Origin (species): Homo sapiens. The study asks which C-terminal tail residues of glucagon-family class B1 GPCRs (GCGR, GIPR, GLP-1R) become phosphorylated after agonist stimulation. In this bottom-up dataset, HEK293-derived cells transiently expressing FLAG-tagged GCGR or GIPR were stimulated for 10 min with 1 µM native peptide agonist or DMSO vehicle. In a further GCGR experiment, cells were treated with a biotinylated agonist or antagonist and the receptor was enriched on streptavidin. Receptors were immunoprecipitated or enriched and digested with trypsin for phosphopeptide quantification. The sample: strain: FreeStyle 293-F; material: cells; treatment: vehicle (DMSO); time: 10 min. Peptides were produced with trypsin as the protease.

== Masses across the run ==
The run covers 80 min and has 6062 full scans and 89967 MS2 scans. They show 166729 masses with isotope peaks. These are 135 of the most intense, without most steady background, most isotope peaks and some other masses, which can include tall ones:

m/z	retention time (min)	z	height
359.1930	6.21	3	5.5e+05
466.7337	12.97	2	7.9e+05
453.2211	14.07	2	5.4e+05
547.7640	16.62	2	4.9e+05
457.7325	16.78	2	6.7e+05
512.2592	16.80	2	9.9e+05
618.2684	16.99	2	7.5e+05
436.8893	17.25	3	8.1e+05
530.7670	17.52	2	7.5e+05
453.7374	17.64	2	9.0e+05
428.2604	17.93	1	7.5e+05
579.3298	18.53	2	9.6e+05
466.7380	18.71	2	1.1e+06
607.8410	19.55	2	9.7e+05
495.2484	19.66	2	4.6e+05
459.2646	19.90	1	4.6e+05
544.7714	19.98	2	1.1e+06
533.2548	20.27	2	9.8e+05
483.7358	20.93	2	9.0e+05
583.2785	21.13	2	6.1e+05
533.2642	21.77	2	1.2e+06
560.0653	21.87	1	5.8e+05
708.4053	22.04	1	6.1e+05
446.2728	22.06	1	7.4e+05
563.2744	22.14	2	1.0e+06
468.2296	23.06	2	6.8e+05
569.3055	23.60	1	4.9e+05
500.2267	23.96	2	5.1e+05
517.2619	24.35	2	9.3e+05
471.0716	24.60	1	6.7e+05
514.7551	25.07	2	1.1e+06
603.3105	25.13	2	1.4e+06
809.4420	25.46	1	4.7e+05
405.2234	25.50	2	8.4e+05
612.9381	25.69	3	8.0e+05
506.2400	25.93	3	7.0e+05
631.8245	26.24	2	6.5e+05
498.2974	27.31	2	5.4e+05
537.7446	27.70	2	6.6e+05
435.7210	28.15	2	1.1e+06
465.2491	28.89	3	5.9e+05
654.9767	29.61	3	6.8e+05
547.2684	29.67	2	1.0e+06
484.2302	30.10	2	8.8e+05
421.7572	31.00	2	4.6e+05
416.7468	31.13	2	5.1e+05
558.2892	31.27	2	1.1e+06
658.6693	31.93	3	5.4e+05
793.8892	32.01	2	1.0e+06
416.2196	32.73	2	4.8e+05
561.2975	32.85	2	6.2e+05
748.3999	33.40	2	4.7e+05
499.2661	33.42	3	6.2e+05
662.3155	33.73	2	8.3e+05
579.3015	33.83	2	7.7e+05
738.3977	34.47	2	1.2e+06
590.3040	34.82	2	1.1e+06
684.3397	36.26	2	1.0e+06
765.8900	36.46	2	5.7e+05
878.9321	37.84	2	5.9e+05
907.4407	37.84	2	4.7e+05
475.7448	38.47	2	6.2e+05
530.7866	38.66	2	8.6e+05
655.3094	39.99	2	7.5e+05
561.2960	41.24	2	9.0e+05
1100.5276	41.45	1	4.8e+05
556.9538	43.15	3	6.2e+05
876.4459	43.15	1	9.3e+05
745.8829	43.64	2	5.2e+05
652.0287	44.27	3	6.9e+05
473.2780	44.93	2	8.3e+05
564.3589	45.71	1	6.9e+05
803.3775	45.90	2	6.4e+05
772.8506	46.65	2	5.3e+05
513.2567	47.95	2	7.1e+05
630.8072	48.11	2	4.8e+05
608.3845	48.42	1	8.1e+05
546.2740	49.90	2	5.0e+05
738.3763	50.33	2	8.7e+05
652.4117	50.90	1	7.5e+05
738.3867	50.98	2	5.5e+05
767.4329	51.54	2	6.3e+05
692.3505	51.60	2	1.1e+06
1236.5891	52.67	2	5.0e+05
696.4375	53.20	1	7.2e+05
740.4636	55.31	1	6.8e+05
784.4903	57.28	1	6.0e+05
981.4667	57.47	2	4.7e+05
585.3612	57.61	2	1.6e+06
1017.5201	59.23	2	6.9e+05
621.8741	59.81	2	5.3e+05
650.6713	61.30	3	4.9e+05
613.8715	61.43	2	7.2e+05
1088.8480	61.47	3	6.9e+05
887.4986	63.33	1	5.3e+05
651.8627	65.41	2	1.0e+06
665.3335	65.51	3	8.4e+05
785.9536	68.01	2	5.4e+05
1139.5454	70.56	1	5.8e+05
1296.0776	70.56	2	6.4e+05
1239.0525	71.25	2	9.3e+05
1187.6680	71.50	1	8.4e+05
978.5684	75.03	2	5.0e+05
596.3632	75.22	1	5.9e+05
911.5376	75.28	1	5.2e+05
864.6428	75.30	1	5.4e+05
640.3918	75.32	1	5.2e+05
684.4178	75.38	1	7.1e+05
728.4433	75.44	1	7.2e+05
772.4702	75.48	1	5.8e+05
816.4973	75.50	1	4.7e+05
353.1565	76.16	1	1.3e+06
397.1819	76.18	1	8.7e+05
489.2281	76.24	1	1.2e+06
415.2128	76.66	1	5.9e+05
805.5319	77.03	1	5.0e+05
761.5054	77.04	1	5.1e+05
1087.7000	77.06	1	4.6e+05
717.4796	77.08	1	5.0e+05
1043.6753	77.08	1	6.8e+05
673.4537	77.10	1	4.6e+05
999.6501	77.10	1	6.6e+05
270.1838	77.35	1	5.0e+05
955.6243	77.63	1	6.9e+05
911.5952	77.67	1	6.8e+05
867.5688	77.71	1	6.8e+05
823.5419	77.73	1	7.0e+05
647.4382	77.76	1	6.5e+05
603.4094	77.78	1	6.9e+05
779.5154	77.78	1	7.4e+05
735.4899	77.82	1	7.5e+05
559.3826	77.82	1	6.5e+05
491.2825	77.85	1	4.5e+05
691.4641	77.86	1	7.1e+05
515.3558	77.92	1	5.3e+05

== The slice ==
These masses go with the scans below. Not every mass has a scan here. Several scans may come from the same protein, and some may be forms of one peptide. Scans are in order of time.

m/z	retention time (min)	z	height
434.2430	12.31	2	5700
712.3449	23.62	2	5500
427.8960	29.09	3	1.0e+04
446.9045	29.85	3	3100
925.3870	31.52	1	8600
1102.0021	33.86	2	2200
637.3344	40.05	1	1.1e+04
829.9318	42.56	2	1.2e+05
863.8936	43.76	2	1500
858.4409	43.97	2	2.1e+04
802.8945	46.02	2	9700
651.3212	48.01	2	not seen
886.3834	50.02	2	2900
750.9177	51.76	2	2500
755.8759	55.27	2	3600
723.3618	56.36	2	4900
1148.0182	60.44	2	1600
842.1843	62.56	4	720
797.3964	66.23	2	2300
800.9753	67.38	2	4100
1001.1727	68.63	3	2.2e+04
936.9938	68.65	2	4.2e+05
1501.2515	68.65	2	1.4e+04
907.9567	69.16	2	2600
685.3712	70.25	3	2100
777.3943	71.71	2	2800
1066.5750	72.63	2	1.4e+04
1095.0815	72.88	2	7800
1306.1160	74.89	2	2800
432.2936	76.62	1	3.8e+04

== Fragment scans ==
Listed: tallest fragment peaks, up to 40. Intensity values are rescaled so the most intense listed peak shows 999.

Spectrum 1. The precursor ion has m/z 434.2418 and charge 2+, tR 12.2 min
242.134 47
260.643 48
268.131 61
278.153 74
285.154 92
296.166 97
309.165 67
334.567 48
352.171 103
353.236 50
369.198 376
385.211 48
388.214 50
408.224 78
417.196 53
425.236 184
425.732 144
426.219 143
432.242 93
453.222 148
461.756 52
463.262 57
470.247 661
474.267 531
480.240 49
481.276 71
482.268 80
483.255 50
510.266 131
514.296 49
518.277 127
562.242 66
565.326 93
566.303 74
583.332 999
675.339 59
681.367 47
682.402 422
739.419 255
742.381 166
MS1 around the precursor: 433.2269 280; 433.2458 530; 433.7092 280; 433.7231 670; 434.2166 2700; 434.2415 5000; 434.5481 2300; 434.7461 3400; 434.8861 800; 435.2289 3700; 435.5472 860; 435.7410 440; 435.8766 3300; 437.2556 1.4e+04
Fragment assignments:
mz,ion
369.20,y3+
470.25,y4+
583.33,y5+
682.40,y6+
739.42,y7+
285.15,b3+
352.17,y3-NH3+
453.22,y4-NH3+
565.33,y5-H2O+
566.30,y5-NH3+
268.13,b3-NH3+
481.28,b5-H2O+
425.24,p-H2O++
425.73,p-NH3++
ID: QGVLTHGR
Conf.: 99%
From: Small ribosomal subunit protein eS6 (RPS6, P62753)

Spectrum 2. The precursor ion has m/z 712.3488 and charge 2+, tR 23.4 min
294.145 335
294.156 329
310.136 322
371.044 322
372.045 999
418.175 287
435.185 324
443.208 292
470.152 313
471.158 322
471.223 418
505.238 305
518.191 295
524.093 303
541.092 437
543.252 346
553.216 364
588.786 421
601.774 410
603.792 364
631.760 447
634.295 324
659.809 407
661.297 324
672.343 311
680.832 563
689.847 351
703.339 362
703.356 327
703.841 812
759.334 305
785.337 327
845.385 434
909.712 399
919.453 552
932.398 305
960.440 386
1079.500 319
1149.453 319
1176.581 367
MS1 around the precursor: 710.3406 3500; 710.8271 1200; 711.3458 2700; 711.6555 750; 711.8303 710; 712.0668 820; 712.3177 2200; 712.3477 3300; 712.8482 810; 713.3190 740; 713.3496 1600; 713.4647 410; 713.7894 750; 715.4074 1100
Fragment assignments: -
ID: none found

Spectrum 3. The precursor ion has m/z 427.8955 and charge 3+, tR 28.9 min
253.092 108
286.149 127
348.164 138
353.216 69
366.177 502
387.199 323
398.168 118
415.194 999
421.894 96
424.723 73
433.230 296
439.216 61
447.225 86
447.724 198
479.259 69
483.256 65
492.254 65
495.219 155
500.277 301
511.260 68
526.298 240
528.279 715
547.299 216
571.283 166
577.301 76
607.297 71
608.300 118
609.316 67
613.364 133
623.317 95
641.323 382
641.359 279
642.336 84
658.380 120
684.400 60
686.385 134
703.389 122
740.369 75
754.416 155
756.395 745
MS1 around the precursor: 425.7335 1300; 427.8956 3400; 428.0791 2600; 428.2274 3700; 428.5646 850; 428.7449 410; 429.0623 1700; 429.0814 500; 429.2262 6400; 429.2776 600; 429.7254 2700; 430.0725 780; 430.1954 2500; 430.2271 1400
Fragment assignments:
mz,ion
526.30,y4+
641.32,y5+
754.42,y6+
286.15,b2+
415.19,b3+
528.28,b4+
641.36,b5+
756.40,b6+
447.23,b7++
623.32,y5-H2O+
398.17,b3-NH3+
511.26,b4-NH3+
387.20,a3+
613.36,a5+
421.89,p-H2O+++
253.09,internal DH
366.18,internal LDH
479.26,internal LLDH
495.22,internal DHLE
ID: REELLDHLEK
Conf.: 99%
From: Tropomodulin-1 (TMOD1, P28289)

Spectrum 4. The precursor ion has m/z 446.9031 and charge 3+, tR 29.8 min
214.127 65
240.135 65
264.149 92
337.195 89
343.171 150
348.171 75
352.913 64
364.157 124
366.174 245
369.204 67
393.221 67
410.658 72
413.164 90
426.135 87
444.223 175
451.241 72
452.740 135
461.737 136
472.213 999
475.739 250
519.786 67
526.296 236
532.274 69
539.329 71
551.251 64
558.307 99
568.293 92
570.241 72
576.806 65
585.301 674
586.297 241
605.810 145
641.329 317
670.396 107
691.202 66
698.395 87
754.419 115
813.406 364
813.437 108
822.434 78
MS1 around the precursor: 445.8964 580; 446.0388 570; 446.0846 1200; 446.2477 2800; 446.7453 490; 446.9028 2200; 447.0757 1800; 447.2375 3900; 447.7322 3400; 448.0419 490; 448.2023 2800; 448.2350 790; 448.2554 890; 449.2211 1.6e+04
Compared with scan 3, this peptide measures about 57.02 Da heavier. Shared peaks include that scan's y4+, y5+ and y6+. Moved by the same mass: scan 3's b2+ to 343.17, b3+ to 472.21, b4+ to 585.30, b5+ to 698.40, b6+ to 813.41.
Fragment assignments:
mz,ion
526.30,y4+
641.33,y5+
754.42,y6+
214.13,b1+
343.17,b2+
472.21,b3+
585.30,b4+
698.40,b5+
813.41,b6+
475.74,b7++
532.27,b8++
444.22,a3+
366.17,internal LDH
ID: [Carbamidomethyl]-REELLDHLEK
Conf.: 75%
Lower-ranked matches: RE[Carbamidomethyl]ELLDHLEK (confidence 10%)
From: Tropomodulin-1 (TMOD1, P28289)

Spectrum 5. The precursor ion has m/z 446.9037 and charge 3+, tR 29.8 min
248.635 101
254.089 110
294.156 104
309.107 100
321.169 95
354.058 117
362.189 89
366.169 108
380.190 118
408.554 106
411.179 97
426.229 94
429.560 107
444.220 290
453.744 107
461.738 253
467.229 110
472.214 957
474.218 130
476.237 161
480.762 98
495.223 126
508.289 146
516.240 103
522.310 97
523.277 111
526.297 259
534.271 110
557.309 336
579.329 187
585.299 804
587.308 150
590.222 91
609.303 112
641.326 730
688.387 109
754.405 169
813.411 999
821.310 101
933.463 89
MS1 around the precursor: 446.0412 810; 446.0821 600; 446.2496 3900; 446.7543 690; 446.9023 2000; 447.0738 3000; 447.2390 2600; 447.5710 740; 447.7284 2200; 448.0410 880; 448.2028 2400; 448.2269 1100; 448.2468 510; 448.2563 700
Fragment assignments:
mz,ion
526.30,y4+
641.33,y5+
321.17,y5++
754.41,y6+
472.21,b3+
585.30,b4+
813.41,b6+
508.29,y4-H2O+
467.23,b7-NH3++
523.28,b8-H2O++
444.22,a3+
380.19,internal HLE
495.22,internal DHLE
ID: [Carbamidomethyl]-REELLDHLEK
Conf.: 25%
Lower-ranked matches: RE[Carbamidomethyl]ELLDHLEK (confidence 5%); REE[Carbamidomethyl]LLDHLEK (confidence 5%)
From: Tropomodulin-1 (TMOD1, P28289), if the peptide is right

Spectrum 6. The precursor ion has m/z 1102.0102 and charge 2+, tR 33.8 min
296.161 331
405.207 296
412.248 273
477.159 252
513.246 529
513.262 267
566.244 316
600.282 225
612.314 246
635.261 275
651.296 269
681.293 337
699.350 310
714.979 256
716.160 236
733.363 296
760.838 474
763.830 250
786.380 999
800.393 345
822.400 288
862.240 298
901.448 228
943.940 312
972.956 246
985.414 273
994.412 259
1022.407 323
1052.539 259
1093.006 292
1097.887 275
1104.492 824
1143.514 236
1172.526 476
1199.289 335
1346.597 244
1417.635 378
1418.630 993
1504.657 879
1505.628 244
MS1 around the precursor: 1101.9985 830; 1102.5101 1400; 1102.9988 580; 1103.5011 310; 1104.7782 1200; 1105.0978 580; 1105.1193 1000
Fragment assignments:
mz,ion
733.36,y7+
1417.64,y13+
1504.66,y14+
943.94,y18++
513.25,b5+
600.28,b6+
699.35,b7+
786.38,b8+
1143.51,y11-NH3+
1093.01,p-H2O++
ID: VC[Carbamidomethyl]GPVSVSPC[Carbamidomethyl]QPDSGAC[Carbamidomethyl]QVAK
Conf.: 85%
From: Cation-independent mannose-6-phosphate receptor (IGF2R, P11717)

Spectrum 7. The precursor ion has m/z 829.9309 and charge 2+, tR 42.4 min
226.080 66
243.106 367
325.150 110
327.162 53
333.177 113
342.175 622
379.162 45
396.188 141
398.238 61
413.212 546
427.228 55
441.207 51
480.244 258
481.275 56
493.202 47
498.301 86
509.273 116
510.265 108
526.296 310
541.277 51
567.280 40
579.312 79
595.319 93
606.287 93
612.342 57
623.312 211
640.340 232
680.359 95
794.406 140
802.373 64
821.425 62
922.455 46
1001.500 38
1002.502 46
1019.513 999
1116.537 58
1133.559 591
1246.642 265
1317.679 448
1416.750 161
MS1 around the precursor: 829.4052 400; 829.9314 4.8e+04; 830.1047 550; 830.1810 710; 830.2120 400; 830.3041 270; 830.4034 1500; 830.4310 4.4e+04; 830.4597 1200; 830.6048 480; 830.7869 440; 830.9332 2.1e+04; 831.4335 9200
Fragment assignments:
mz,ion
333.18,y3+
480.24,y4+
579.31,y5+
680.36,y6+
794.41,y7+
922.46,y8+
1019.51,y9+
510.27,y9++
1133.56,y10+
567.28,y10++
1246.64,y11+
1317.68,y12+
1416.75,y13+
243.11,b2+
342.18,b3+
413.21,b4+
526.30,b5+
640.34,b6+
1001.50,y9-H2O+
1002.50,y9-NH3+
1116.54,y10-NH3+
226.08,b2-NH3+
325.15,b3-NH3+
396.19,b4-NH3+
509.27,b5-NH3+
623.31,b6-NH3+
498.30,a5+
612.34,a6+
821.43,p-NH3++
398.24,internal VALN
441.21,internal PQNT
ID: NQVALNPQNTVFDAK
Conf.: 99%
From: Heat shock 70 kDa protein 1A (HSPA1A, P0DMV8)

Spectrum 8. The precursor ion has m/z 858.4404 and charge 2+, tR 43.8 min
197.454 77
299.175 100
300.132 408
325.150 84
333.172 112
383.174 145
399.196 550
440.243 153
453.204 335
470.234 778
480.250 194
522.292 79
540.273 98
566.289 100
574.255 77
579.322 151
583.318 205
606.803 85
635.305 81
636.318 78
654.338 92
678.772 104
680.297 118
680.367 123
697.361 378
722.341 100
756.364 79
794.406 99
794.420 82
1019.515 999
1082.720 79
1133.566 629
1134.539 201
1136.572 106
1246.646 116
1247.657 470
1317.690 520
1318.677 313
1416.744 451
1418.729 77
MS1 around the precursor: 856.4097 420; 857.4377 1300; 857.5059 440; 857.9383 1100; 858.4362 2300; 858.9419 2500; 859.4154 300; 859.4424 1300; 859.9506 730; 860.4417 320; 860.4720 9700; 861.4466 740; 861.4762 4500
Compared with scan 7, the neutral mass is about 57.02 Da heavier. The peaks in common include scan 7's y5+, y6+, y7+, y9+, y10+, y11+, y12+ and y13+. Moved by the same mass: that scan's b2+ to 300.13, b3+ to 399.20, b4+ to 470.23, b5+ to 583.32, b6+ to 697.36.
Fragment assignments:
mz,ion
333.17,y3+
480.25,y4+
579.32,y5+
680.37,y6+
794.41,y7+
1019.52,y9+
1133.57,y10+
1246.65,y11+
1317.69,y12+
1416.74,y13+
300.13,b2+
399.20,b3+
470.23,b4+
583.32,b5+
697.36,b6+
794.42,b7+
453.20,b4-NH3+
566.29,b5-NH3+
ID: [Carbamidomethyl]-NQVALNPQNTVFDAK
Conf.: 70%
From: Heat shock 70 kDa protein 1A (HSPA1A, P0DMV8), if the peptide is right

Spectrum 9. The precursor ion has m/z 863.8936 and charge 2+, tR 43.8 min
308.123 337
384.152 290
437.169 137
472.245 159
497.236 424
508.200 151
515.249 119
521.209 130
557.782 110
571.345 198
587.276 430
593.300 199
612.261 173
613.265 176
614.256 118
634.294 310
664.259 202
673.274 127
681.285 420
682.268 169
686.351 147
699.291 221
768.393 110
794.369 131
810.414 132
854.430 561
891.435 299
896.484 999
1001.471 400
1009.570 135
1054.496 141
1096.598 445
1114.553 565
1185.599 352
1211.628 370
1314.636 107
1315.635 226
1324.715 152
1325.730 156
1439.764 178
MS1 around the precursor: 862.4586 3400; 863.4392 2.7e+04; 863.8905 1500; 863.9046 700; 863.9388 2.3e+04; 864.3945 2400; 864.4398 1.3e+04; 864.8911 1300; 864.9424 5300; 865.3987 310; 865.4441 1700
Fragment assignments:
mz,ion
521.21,y4+
634.29,y5+
891.44,y8+
1054.50,y9+
673.27,b6+
ID: [Carbamidomethyl]-GVNEDTYSGILDC[Carbamidomethyl]AR
Conf.: 30%
From: Mitochondrial glutamate carrier 1 (SLC25A22, Q9H936), if the peptide is right

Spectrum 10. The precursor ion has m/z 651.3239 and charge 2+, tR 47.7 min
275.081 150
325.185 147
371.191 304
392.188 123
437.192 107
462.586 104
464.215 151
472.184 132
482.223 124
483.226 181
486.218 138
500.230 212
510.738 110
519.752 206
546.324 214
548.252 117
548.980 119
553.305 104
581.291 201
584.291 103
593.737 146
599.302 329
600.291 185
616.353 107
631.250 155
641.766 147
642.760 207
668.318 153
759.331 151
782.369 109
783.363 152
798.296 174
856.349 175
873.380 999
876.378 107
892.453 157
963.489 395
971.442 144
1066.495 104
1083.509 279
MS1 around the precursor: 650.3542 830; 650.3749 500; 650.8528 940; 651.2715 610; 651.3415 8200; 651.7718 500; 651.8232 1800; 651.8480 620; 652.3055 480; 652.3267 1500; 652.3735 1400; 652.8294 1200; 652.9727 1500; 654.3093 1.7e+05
Fragment assignments:
mz,ion
500.23,b4+
599.30,b5+
759.33,b6+
873.38,b7+
1083.51,b9+
482.22,b4-H2O+
581.29,b5-H2O+
856.35,b7-NH3+
1066.50,b9-NH3+
325.19,internal NPI
371.19,internal LEQ
ID: ELEQVC[Carbamidomethyl]NPIIS
Conf.: 99%
From: Heat shock 70 kDa protein 1A (HSPA1A, P0DMV8)

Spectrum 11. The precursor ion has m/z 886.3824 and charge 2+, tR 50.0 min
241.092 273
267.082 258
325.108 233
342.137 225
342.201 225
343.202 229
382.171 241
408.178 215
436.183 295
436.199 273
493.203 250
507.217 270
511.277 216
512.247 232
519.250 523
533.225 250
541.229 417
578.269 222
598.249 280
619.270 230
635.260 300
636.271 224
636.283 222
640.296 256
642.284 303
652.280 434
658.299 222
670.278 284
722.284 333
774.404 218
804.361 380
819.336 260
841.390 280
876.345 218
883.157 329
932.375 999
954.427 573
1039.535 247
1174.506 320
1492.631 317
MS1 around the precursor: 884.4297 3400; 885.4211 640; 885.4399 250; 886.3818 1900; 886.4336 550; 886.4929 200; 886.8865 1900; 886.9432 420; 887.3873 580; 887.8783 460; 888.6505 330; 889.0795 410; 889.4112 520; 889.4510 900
Fragment assignments:
mz,ion
642.28,y5+
436.18,b4+
670.28,b6+
652.28,b6-H2O+
ID: [Carbamidomethyl]-SGFSFSRGC[Carbamidomethyl]SYTC[Carbamidomethyl]AK
Conf.: 35%
From: Stabilin-1 (STAB1, Q9NY15), if the peptide is right

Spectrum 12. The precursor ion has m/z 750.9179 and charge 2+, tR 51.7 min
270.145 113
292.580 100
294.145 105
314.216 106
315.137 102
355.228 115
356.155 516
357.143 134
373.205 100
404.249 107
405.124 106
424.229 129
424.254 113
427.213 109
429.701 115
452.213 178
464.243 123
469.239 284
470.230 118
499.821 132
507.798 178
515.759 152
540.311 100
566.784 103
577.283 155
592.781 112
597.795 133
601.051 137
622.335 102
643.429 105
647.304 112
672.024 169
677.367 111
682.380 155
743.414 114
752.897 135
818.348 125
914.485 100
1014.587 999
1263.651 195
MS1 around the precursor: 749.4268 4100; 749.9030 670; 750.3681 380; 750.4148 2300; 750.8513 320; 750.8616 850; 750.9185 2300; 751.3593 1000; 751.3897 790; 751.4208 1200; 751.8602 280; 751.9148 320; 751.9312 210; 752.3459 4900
Fragment assignments:
mz,ion
404.25,y4+
1014.59,y10+
507.80,y10++
356.16,b4-H2O+
357.14,b4-NH3+
469.24,b5-H2O+
470.23,b5-NH3+
ID: NTSALPISEIAAVSK
Conf.: 60%
From: Trifunctional enzyme subunit alpha, mitochondrial (HADHA, P40939), if the peptide is right

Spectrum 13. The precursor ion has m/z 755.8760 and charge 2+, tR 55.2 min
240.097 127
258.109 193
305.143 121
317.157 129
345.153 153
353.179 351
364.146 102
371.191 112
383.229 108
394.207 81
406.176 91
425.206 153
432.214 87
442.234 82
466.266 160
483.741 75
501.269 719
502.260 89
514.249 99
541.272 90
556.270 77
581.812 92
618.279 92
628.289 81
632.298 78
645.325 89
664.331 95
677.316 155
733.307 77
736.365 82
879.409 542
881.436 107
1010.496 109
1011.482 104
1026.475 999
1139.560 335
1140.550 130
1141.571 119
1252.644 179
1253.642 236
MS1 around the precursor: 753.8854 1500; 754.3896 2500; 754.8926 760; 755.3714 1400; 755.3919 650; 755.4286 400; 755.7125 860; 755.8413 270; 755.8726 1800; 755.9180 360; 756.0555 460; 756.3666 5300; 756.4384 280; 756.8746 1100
Fragment assignments:
mz,ion
305.14,y3+
501.27,y5+
664.33,y6+
514.25,b5+
677.32,b6+
1010.50,b9+
425.21,b4-H2O+
ID: EIAEAYLGYPVTNA
Conf.: 90%
From: Heat shock 70 kDa protein 1A (HSPA1A, P0DMV8)

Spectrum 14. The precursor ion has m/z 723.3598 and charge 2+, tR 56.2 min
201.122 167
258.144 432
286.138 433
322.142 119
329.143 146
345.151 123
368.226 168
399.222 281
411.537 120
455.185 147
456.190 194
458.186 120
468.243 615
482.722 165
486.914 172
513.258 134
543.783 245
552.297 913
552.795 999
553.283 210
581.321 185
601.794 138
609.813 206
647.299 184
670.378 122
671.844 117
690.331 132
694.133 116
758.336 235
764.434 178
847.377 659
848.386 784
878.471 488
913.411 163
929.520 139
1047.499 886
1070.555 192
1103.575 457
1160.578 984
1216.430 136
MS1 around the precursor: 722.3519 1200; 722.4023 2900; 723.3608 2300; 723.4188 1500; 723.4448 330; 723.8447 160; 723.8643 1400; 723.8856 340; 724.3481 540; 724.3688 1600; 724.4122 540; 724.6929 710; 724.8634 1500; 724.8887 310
Fragment assignments:
mz,ion
647.30,y5+
847.38,y7+
1047.50,y9+
1160.58,y10+
286.14,b2+
399.22,b3+
670.38,b6+
758.34,y6-H2O+
468.24,b4-H2O+
581.32,b5-H2O+
258.14,a2+
201.12,internal IS
ID: [Carbamidomethyl]-DIISIAEDEDLR
Conf.: 30%
From: X-ray repair cross-complementing protein 6 (XRCC6, P12956), if the peptide is right

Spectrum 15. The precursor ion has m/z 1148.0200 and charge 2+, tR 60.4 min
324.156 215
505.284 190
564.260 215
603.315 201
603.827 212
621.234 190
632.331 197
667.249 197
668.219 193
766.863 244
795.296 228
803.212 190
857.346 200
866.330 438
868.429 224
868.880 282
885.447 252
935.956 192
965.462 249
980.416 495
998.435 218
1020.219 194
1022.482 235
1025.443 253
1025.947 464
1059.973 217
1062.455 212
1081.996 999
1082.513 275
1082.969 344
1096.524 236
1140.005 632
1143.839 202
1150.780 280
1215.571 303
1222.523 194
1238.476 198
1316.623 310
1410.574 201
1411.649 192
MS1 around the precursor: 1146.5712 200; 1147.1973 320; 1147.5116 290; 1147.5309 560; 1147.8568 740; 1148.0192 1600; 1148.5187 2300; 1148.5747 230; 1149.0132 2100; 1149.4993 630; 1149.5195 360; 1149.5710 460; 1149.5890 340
Fragment assignments:
mz,ion
885.45,y7+
1215.57,y11+
1316.62,y12+
965.46,y17++
795.30,b6+
866.33,b7+
1410.57,b13+
1025.44,b18++
1082.00,b19++
868.43,y7-NH3+
1062.46,b9-H2O+
1025.95,b18++ 13C
ID: YSDNWEAITGTGDPEHYLIN
Conf.: 90%
From: Cation-independent mannose-6-phosphate receptor (IGF2R, P11717)

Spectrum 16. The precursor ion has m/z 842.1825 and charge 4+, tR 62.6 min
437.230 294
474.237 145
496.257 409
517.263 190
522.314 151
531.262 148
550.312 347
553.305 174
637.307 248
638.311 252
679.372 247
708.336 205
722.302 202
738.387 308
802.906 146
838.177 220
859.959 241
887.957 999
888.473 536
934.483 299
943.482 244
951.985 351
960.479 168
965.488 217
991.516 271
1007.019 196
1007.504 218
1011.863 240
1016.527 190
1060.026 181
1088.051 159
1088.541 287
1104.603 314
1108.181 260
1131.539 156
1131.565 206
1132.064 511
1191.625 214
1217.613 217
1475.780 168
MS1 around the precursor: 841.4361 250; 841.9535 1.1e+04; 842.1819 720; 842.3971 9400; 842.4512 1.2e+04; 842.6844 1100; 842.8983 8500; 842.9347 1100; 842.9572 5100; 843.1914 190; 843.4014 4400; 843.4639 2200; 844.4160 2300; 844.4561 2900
Fragment assignments:
mz,ion
1475.78,y12+
738.39,y12++
802.91,y13++
887.96,y15++
951.99,y16++
1088.05,y19++
1131.57,y20++
437.23,b3+
550.31,b4+
934.48,b7+
991.52,b8+
496.26,b8++
1104.60,b9+
1191.63,b10+
1217.61,b22++
943.48,y16-NH3++
1007.02,y17-H2O++
1007.50,y17-NH3++
1132.06,y20++ 13C
ID: WHLLQQQGLSGSQQGLEPVFEAC[Carbamidomethyl]LDQLRK
Conf.: 90%
From: Keratin, type II cytoskeletal 78 (KRT78, Q8N1N4) (or a close relative), a common contaminant

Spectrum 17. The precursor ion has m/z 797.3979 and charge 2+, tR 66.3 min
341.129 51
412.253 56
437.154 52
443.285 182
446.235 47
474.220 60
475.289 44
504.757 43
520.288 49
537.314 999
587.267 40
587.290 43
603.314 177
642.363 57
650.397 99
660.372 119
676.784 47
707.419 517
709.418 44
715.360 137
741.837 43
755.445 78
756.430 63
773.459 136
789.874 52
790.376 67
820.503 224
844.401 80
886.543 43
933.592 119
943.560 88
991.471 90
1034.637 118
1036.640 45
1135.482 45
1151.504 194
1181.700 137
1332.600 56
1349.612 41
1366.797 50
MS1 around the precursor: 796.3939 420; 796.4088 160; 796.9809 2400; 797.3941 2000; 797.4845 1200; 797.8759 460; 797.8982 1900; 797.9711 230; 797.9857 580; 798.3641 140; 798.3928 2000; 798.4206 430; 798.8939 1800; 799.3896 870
Fragment assignments:
mz,ion
443.29,y4+
603.31,y5+
474.22,b5+
715.36,b7+
844.40,b8+
991.47,b9+
1151.50,b10+
1349.61,b12+
ID: IGSSELQEFC[Carbamidomethyl]PTIL
Conf.: 90%
From: Metal cation symporter ZIP14 (SLC39A14, Q15043)

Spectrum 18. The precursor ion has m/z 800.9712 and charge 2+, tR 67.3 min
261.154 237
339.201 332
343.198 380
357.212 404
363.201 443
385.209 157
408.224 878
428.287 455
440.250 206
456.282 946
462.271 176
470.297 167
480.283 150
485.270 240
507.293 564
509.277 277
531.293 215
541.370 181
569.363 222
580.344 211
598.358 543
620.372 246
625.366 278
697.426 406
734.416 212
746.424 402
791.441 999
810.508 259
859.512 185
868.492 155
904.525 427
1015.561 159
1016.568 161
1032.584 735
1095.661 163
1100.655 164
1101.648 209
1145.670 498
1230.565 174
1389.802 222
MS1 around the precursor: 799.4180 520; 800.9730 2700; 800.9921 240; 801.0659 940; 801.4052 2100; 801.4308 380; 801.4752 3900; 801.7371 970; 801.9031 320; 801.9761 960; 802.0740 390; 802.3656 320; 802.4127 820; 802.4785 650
Fragment assignments:
mz,ion
746.42,y6+
456.28,b5+
569.36,b6+
697.43,b8+
1095.66,b11+
428.29,a5+
541.37,a6+
ID: VGIVSLGARKNLSER via the M+2 peak
Conf.: 70%
From: Stabilin-1 (STAB1, Q9NY15), if the peptide is right

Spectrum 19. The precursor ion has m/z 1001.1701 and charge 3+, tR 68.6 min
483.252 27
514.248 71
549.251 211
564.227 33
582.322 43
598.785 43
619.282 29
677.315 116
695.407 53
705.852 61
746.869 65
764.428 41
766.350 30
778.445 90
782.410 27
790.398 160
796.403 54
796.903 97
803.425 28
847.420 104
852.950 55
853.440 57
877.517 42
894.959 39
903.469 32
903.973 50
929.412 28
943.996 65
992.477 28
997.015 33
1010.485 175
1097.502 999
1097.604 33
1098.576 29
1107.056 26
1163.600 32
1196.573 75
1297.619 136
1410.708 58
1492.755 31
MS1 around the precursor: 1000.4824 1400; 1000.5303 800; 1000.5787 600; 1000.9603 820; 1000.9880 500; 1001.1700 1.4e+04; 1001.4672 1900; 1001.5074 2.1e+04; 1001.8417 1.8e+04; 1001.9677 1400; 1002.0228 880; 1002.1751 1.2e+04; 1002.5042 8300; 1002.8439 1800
Relative to scan 13, the neutral mass is about 1490.75 Da heavier. Recurring here: scan 13's b5+, b6+ and b9+.
Fragment assignments:
mz,ion
619.28,y5+
766.35,y6+
929.41,y7+
1097.50,y9+
549.25,y9++
1196.57,y10+
598.79,y10++
1297.62,y11+
1410.71,y12+
705.85,y12++
514.25,b5+
677.32,b6+
790.40,b7+
847.42,b8+
1010.49,b9+
746.87,y13-NH3++
992.48,b9-H2O+
582.32,internal PVTNAV
ID: EIAEAYLGYPVTNAVITVPAYFNDSQR
Conf.: 99%
From: Heat shock 70 kDa protein 1A (HSPA1A, P0DMV8)

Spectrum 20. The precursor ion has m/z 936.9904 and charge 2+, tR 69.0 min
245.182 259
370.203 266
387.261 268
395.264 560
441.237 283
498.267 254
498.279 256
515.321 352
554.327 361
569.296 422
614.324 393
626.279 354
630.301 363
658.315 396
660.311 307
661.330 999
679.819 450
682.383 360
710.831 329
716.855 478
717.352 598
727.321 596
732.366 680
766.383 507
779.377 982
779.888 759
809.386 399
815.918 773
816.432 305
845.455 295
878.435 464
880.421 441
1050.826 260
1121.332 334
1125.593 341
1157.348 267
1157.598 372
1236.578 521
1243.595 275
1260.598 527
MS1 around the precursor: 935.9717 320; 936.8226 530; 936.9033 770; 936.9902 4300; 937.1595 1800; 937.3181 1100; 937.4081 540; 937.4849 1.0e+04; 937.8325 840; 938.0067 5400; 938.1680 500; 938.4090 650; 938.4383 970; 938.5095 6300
Fragment assignments:
mz,ion
245.18,y2+
387.26,y4+
515.32,y5+
727.32,b7+
880.42,b9-NH3+
ID: SINPDEAVAYGAAVQAAIL
Conf.: 60%
From: Heat shock 70 kDa protein 1A (HSPA1A, P0DMV8) (or a close relative), if the peptide is right

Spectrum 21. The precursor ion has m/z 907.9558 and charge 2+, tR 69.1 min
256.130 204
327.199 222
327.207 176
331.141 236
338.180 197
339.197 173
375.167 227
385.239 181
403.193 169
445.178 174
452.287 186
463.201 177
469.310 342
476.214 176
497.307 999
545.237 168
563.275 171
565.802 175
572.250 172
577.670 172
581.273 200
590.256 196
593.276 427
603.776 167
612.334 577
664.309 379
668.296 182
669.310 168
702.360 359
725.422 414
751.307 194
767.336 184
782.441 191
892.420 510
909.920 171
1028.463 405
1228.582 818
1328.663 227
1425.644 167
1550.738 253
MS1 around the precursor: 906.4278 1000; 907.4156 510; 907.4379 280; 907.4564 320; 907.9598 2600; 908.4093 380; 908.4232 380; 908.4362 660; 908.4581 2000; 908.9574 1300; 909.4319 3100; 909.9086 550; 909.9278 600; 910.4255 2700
Fragment assignments:
mz,ion
581.27,y5+
668.30,y6+
327.20,b4+
497.31,b6+
612.33,b7+
725.42,b8+
782.44,b9+
1550.74,b16+
469.31,a6+
ID: AAAIGIDLGTTYSC[Carbamidomethyl]VGVF
Conf.: 90%
From: Heat shock 70 kDa protein 1A (HSPA1A, P0DMV8)

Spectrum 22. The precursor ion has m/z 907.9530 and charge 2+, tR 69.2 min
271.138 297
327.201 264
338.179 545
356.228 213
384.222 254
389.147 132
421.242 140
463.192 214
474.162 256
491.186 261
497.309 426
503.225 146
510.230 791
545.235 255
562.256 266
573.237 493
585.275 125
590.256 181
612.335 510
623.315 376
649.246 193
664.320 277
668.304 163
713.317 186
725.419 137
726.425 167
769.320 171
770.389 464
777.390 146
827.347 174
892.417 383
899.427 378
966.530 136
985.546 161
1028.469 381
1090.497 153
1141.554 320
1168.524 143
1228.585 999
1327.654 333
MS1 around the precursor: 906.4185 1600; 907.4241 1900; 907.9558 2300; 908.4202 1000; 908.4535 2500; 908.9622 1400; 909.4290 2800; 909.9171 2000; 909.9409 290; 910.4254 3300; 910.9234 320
Same precursor as scan 21 and at about the same time. Shared peaks include that scan's b4+, b6+, b7+, b8+ and y6+.
Fragment assignments:
mz,ion
421.24,y4+
668.30,y6+
1090.50,y10+
327.20,b4+
384.22,b5+
497.31,b6+
612.34,b7+
725.42,b8+
966.53,b11-H2O+
356.23,a5+
899.43,p-NH3++
ID: AAAIGIDLGTTYSC[Carbamidomethyl]VGVF
Conf.: 90%
From: Heat shock 70 kDa protein 1A (HSPA1A, P0DMV8)

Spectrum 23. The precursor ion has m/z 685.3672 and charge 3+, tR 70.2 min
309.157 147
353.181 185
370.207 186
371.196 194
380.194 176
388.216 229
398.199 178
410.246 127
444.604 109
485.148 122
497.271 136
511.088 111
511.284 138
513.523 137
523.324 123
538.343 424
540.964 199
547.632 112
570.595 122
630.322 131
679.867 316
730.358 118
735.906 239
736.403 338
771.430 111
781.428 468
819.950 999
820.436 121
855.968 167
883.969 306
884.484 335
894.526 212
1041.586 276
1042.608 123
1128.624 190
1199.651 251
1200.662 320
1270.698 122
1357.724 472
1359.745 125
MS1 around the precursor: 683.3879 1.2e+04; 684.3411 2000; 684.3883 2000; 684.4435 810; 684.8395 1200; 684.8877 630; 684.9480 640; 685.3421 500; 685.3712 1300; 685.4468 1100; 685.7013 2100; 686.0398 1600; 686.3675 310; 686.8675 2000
Fragment assignments:
mz,ion
538.34,y4+
781.43,y6+
894.53,y7+
1041.59,y8+
1128.62,y9+
1199.65,y10+
1270.70,y11+
1357.72,y12+
735.91,y13++
771.43,y14++
819.95,y15++
883.97,y17++
398.20,b5-H2O+
511.28,internal PAISAA
736.40,y13++ 13C
1200.66,y10+ 13C
ID: SSLGAPAISAASFLQDLIHR
Conf.: 99%
From: Metal cation symporter ZIP14 (SLC39A14, Q15043)

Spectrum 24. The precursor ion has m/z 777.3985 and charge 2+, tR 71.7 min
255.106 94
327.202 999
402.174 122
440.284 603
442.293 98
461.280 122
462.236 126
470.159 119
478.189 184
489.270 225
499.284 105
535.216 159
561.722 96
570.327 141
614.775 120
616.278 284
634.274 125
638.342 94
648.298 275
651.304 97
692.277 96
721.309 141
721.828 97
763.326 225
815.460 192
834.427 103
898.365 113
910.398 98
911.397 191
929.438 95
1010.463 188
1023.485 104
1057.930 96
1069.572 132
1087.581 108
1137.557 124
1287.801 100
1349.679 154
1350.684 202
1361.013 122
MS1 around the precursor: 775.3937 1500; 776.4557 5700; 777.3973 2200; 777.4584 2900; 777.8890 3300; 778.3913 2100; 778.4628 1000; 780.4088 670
Fragment assignments:
mz,ion
327.20,b3+
440.28,b4+
815.46,b7+
1087.58,b11+
1349.68,b13+
721.31,y8-H2O+
570.33,b5-NH3+
1069.57,b11-H2O+
489.27,internal LIFD
1350.68,b13+ 13C
ID: NVLIFDLGGGTFDVS
Conf.: 75%
From: Heat shock 70 kDa protein 1A (HSPA1A, P0DMV8) (or a close relative), if the peptide is right

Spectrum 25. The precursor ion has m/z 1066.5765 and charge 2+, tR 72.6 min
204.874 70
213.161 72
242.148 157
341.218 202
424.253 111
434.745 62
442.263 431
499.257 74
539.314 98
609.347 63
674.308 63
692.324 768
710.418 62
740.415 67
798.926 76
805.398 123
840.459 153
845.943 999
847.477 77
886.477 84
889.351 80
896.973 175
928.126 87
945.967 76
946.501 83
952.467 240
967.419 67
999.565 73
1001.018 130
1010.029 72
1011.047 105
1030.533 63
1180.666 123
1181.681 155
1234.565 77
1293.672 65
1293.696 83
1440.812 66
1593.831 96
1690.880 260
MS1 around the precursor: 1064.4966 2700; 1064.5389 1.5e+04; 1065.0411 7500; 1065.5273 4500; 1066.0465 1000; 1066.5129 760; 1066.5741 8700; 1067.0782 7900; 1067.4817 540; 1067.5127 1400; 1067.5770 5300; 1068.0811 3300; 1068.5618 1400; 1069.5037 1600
Fragment assignments:
mz,ion
692.32,y6+
805.40,y7+
952.47,y8+
1593.83,y14+
1690.88,y15+
845.94,y15++
1010.03,y18++
242.15,b2+
341.22,b3+
442.26,b4+
539.31,b5+
840.46,b8+
1180.67,b11+
1440.81,b13+
674.31,y6-H2O+
1001.02,y18-H2O++
424.25,b4-H2O+
ID: IQVTPPGFQLVFLPFADDK
Conf.: 99%
From: X-ray repair cross-complementing protein 6 (XRCC6, P12956)

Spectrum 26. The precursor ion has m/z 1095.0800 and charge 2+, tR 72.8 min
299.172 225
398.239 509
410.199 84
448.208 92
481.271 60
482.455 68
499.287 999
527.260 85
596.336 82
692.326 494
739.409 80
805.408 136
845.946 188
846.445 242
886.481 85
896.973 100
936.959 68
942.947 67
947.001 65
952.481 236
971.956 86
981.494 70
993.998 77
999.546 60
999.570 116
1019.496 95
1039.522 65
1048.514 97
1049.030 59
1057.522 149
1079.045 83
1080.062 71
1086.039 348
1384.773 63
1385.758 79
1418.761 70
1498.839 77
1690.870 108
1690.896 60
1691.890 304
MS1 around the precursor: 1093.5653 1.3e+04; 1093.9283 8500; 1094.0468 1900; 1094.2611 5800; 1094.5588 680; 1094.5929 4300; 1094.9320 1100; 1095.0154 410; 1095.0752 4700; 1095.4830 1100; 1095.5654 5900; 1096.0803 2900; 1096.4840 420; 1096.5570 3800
Fragment assignments:
mz,ion
448.21,y4+
692.33,y6+
805.41,y7+
952.48,y8+
1690.90,y15+
845.95,y15++
299.17,b2+
398.24,b3+
499.29,b4+
596.34,b5+
1384.77,b12+
481.27,b4-H2O+
527.26,internal PPGFQ
846.45,y15++ 13C
ID: [Carbamidomethyl]-IQVTPPGFQLVFLPFADDK
Conf.: 40%
From: X-ray repair cross-complementing protein 6 (XRCC6, P12956), if the peptide is right

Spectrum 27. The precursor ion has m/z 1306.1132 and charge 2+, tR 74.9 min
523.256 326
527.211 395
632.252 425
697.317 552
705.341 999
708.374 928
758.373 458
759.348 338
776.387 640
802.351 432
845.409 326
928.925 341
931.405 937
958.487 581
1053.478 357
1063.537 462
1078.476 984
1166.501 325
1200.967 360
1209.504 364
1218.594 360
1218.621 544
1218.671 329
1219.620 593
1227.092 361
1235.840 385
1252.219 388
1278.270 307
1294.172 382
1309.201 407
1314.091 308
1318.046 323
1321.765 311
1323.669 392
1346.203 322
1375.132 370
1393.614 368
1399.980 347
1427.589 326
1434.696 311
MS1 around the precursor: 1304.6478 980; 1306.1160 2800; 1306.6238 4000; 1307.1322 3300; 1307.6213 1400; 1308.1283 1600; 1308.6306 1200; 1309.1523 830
Fragment assignments:
mz,ion
632.25,y5+
802.35,y7+
931.41,y8+
1078.48,y9+
1393.61,y12+
705.34,b7+
776.39,b8+
1218.62,b12+
758.37,b8-H2O+
759.35,b8-NH3+
845.41,b9-H2O+
958.49,b10-H2O+
527.21,internal DFYT
1219.62,b12+ 13C
ID: TLSSSTQASLEIDSLFEGIDFYTS
Conf.: 90%
From: Heat shock 70 kDa protein 1A (HSPA1A, P0DMV8)

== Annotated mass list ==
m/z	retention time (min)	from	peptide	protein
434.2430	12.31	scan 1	QGVLTHGR	RPS6
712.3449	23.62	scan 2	unlabelled	-
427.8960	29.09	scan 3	REELLDHLEK	TMOD1
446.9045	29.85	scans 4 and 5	[Carbamidomethyl]-REELLDHLEK (site uncertain)	TMOD1
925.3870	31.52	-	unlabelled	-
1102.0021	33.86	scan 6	VC[Carbamidomethyl]GPVSVSPC[Carbamidomethyl]QPDSGAC[Carbamidomethyl]QVAK	IGF2R
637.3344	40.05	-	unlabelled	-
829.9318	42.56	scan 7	NQVALNPQNTVFDAK	HSPA1A
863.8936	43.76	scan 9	[Carbamidomethyl]-GVNEDTYSGILDC[Carbamidomethyl]AR (only a guess)	SLC25A22, if the peptide is right
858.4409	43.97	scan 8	[Carbamidomethyl]-NQVALNPQNTVFDAK (uncertain)	HSPA1A, if the peptide is right
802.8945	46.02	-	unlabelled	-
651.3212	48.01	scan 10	ELEQVC[Carbamidomethyl]NPIIS	HSPA1A
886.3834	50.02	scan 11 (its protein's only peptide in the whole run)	[Carbamidomethyl]-SGFSFSRGC[Carbamidomethyl]SYTC[Carbamidomethyl]AK (only a guess)	STAB1, if the peptide is right (rests on one peptide)
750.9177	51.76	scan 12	NTSALPISEIAAVSK (uncertain)	HADHA, if the peptide is right
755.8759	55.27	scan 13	EIAEAYLGYPVTNA	HSPA1A
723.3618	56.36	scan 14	[Carbamidomethyl]-DIISIAEDEDLR (only a guess)	XRCC6, if the peptide is right
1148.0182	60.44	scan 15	YSDNWEAITGTGDPEHYLIN	IGF2R
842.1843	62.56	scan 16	WHLLQQQGLSGSQQGLEPVFEAC[Carbamidomethyl]LDQLRK	KRT78 (or a close relative), a contaminant
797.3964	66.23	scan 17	IGSSELQEFC[Carbamidomethyl]PTIL	SLC39A14
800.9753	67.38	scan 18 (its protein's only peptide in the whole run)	VGIVSLGARKNLSER via the M+2 peak (uncertain)	STAB1, if the peptide is right (rests on one peptide)
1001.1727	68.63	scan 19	EIAEAYLGYPVTNAVITVPAYFNDSQR	HSPA1A
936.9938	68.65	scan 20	SINPDEAVAYGAAVQAAIL (uncertain)	HSPA1A (or a close relative), if the peptide is right
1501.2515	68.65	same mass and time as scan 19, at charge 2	EIAEAYLGYPVTNAVITVPAYFNDSQR	HSPA1A
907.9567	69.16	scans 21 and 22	AAAIGIDLGTTYSC[Carbamidomethyl]VGVF	HSPA1A
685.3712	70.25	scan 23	SSLGAPAISAASFLQDLIHR	SLC39A14
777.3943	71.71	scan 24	NVLIFDLGGGTFDVS (uncertain)	HSPA1A (or a close relative), if the peptide is right
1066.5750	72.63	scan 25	IQVTPPGFQLVFLPFADDK	XRCC6
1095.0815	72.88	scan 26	[Carbamidomethyl]-IQVTPPGFQLVFLPFADDK (only a guess)	XRCC6, if the peptide is right
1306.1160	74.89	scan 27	TLSSSTQASLEIDSLFEGIDFYTS	HSPA1A
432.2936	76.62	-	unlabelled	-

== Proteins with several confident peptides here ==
- Scans 6 and 15: 2 peptides of Cation-independent mannose-6-phosphate receptor (IGF2R, P11717). These scans cover residues 663-683 and 1387-1406 of its 2491 residues.
- Scans 7, 10, 13, 19, 21, 22 and 27: 6 peptides of Heat shock 70 kDa protein 1A (HSPA1A, P0DMV8). These scans cover residues 4-21, 57-71, 129-155, 273-296 and 598-608 of its 641 residues. Scans 8, 20 and 24 may belong here too.
- Scans 17 and 23: 2 peptides of Metal cation symporter ZIP14 (SLC39A14, Q15043). These scans cover residues 31-50 and 109-122 of its 492 residues.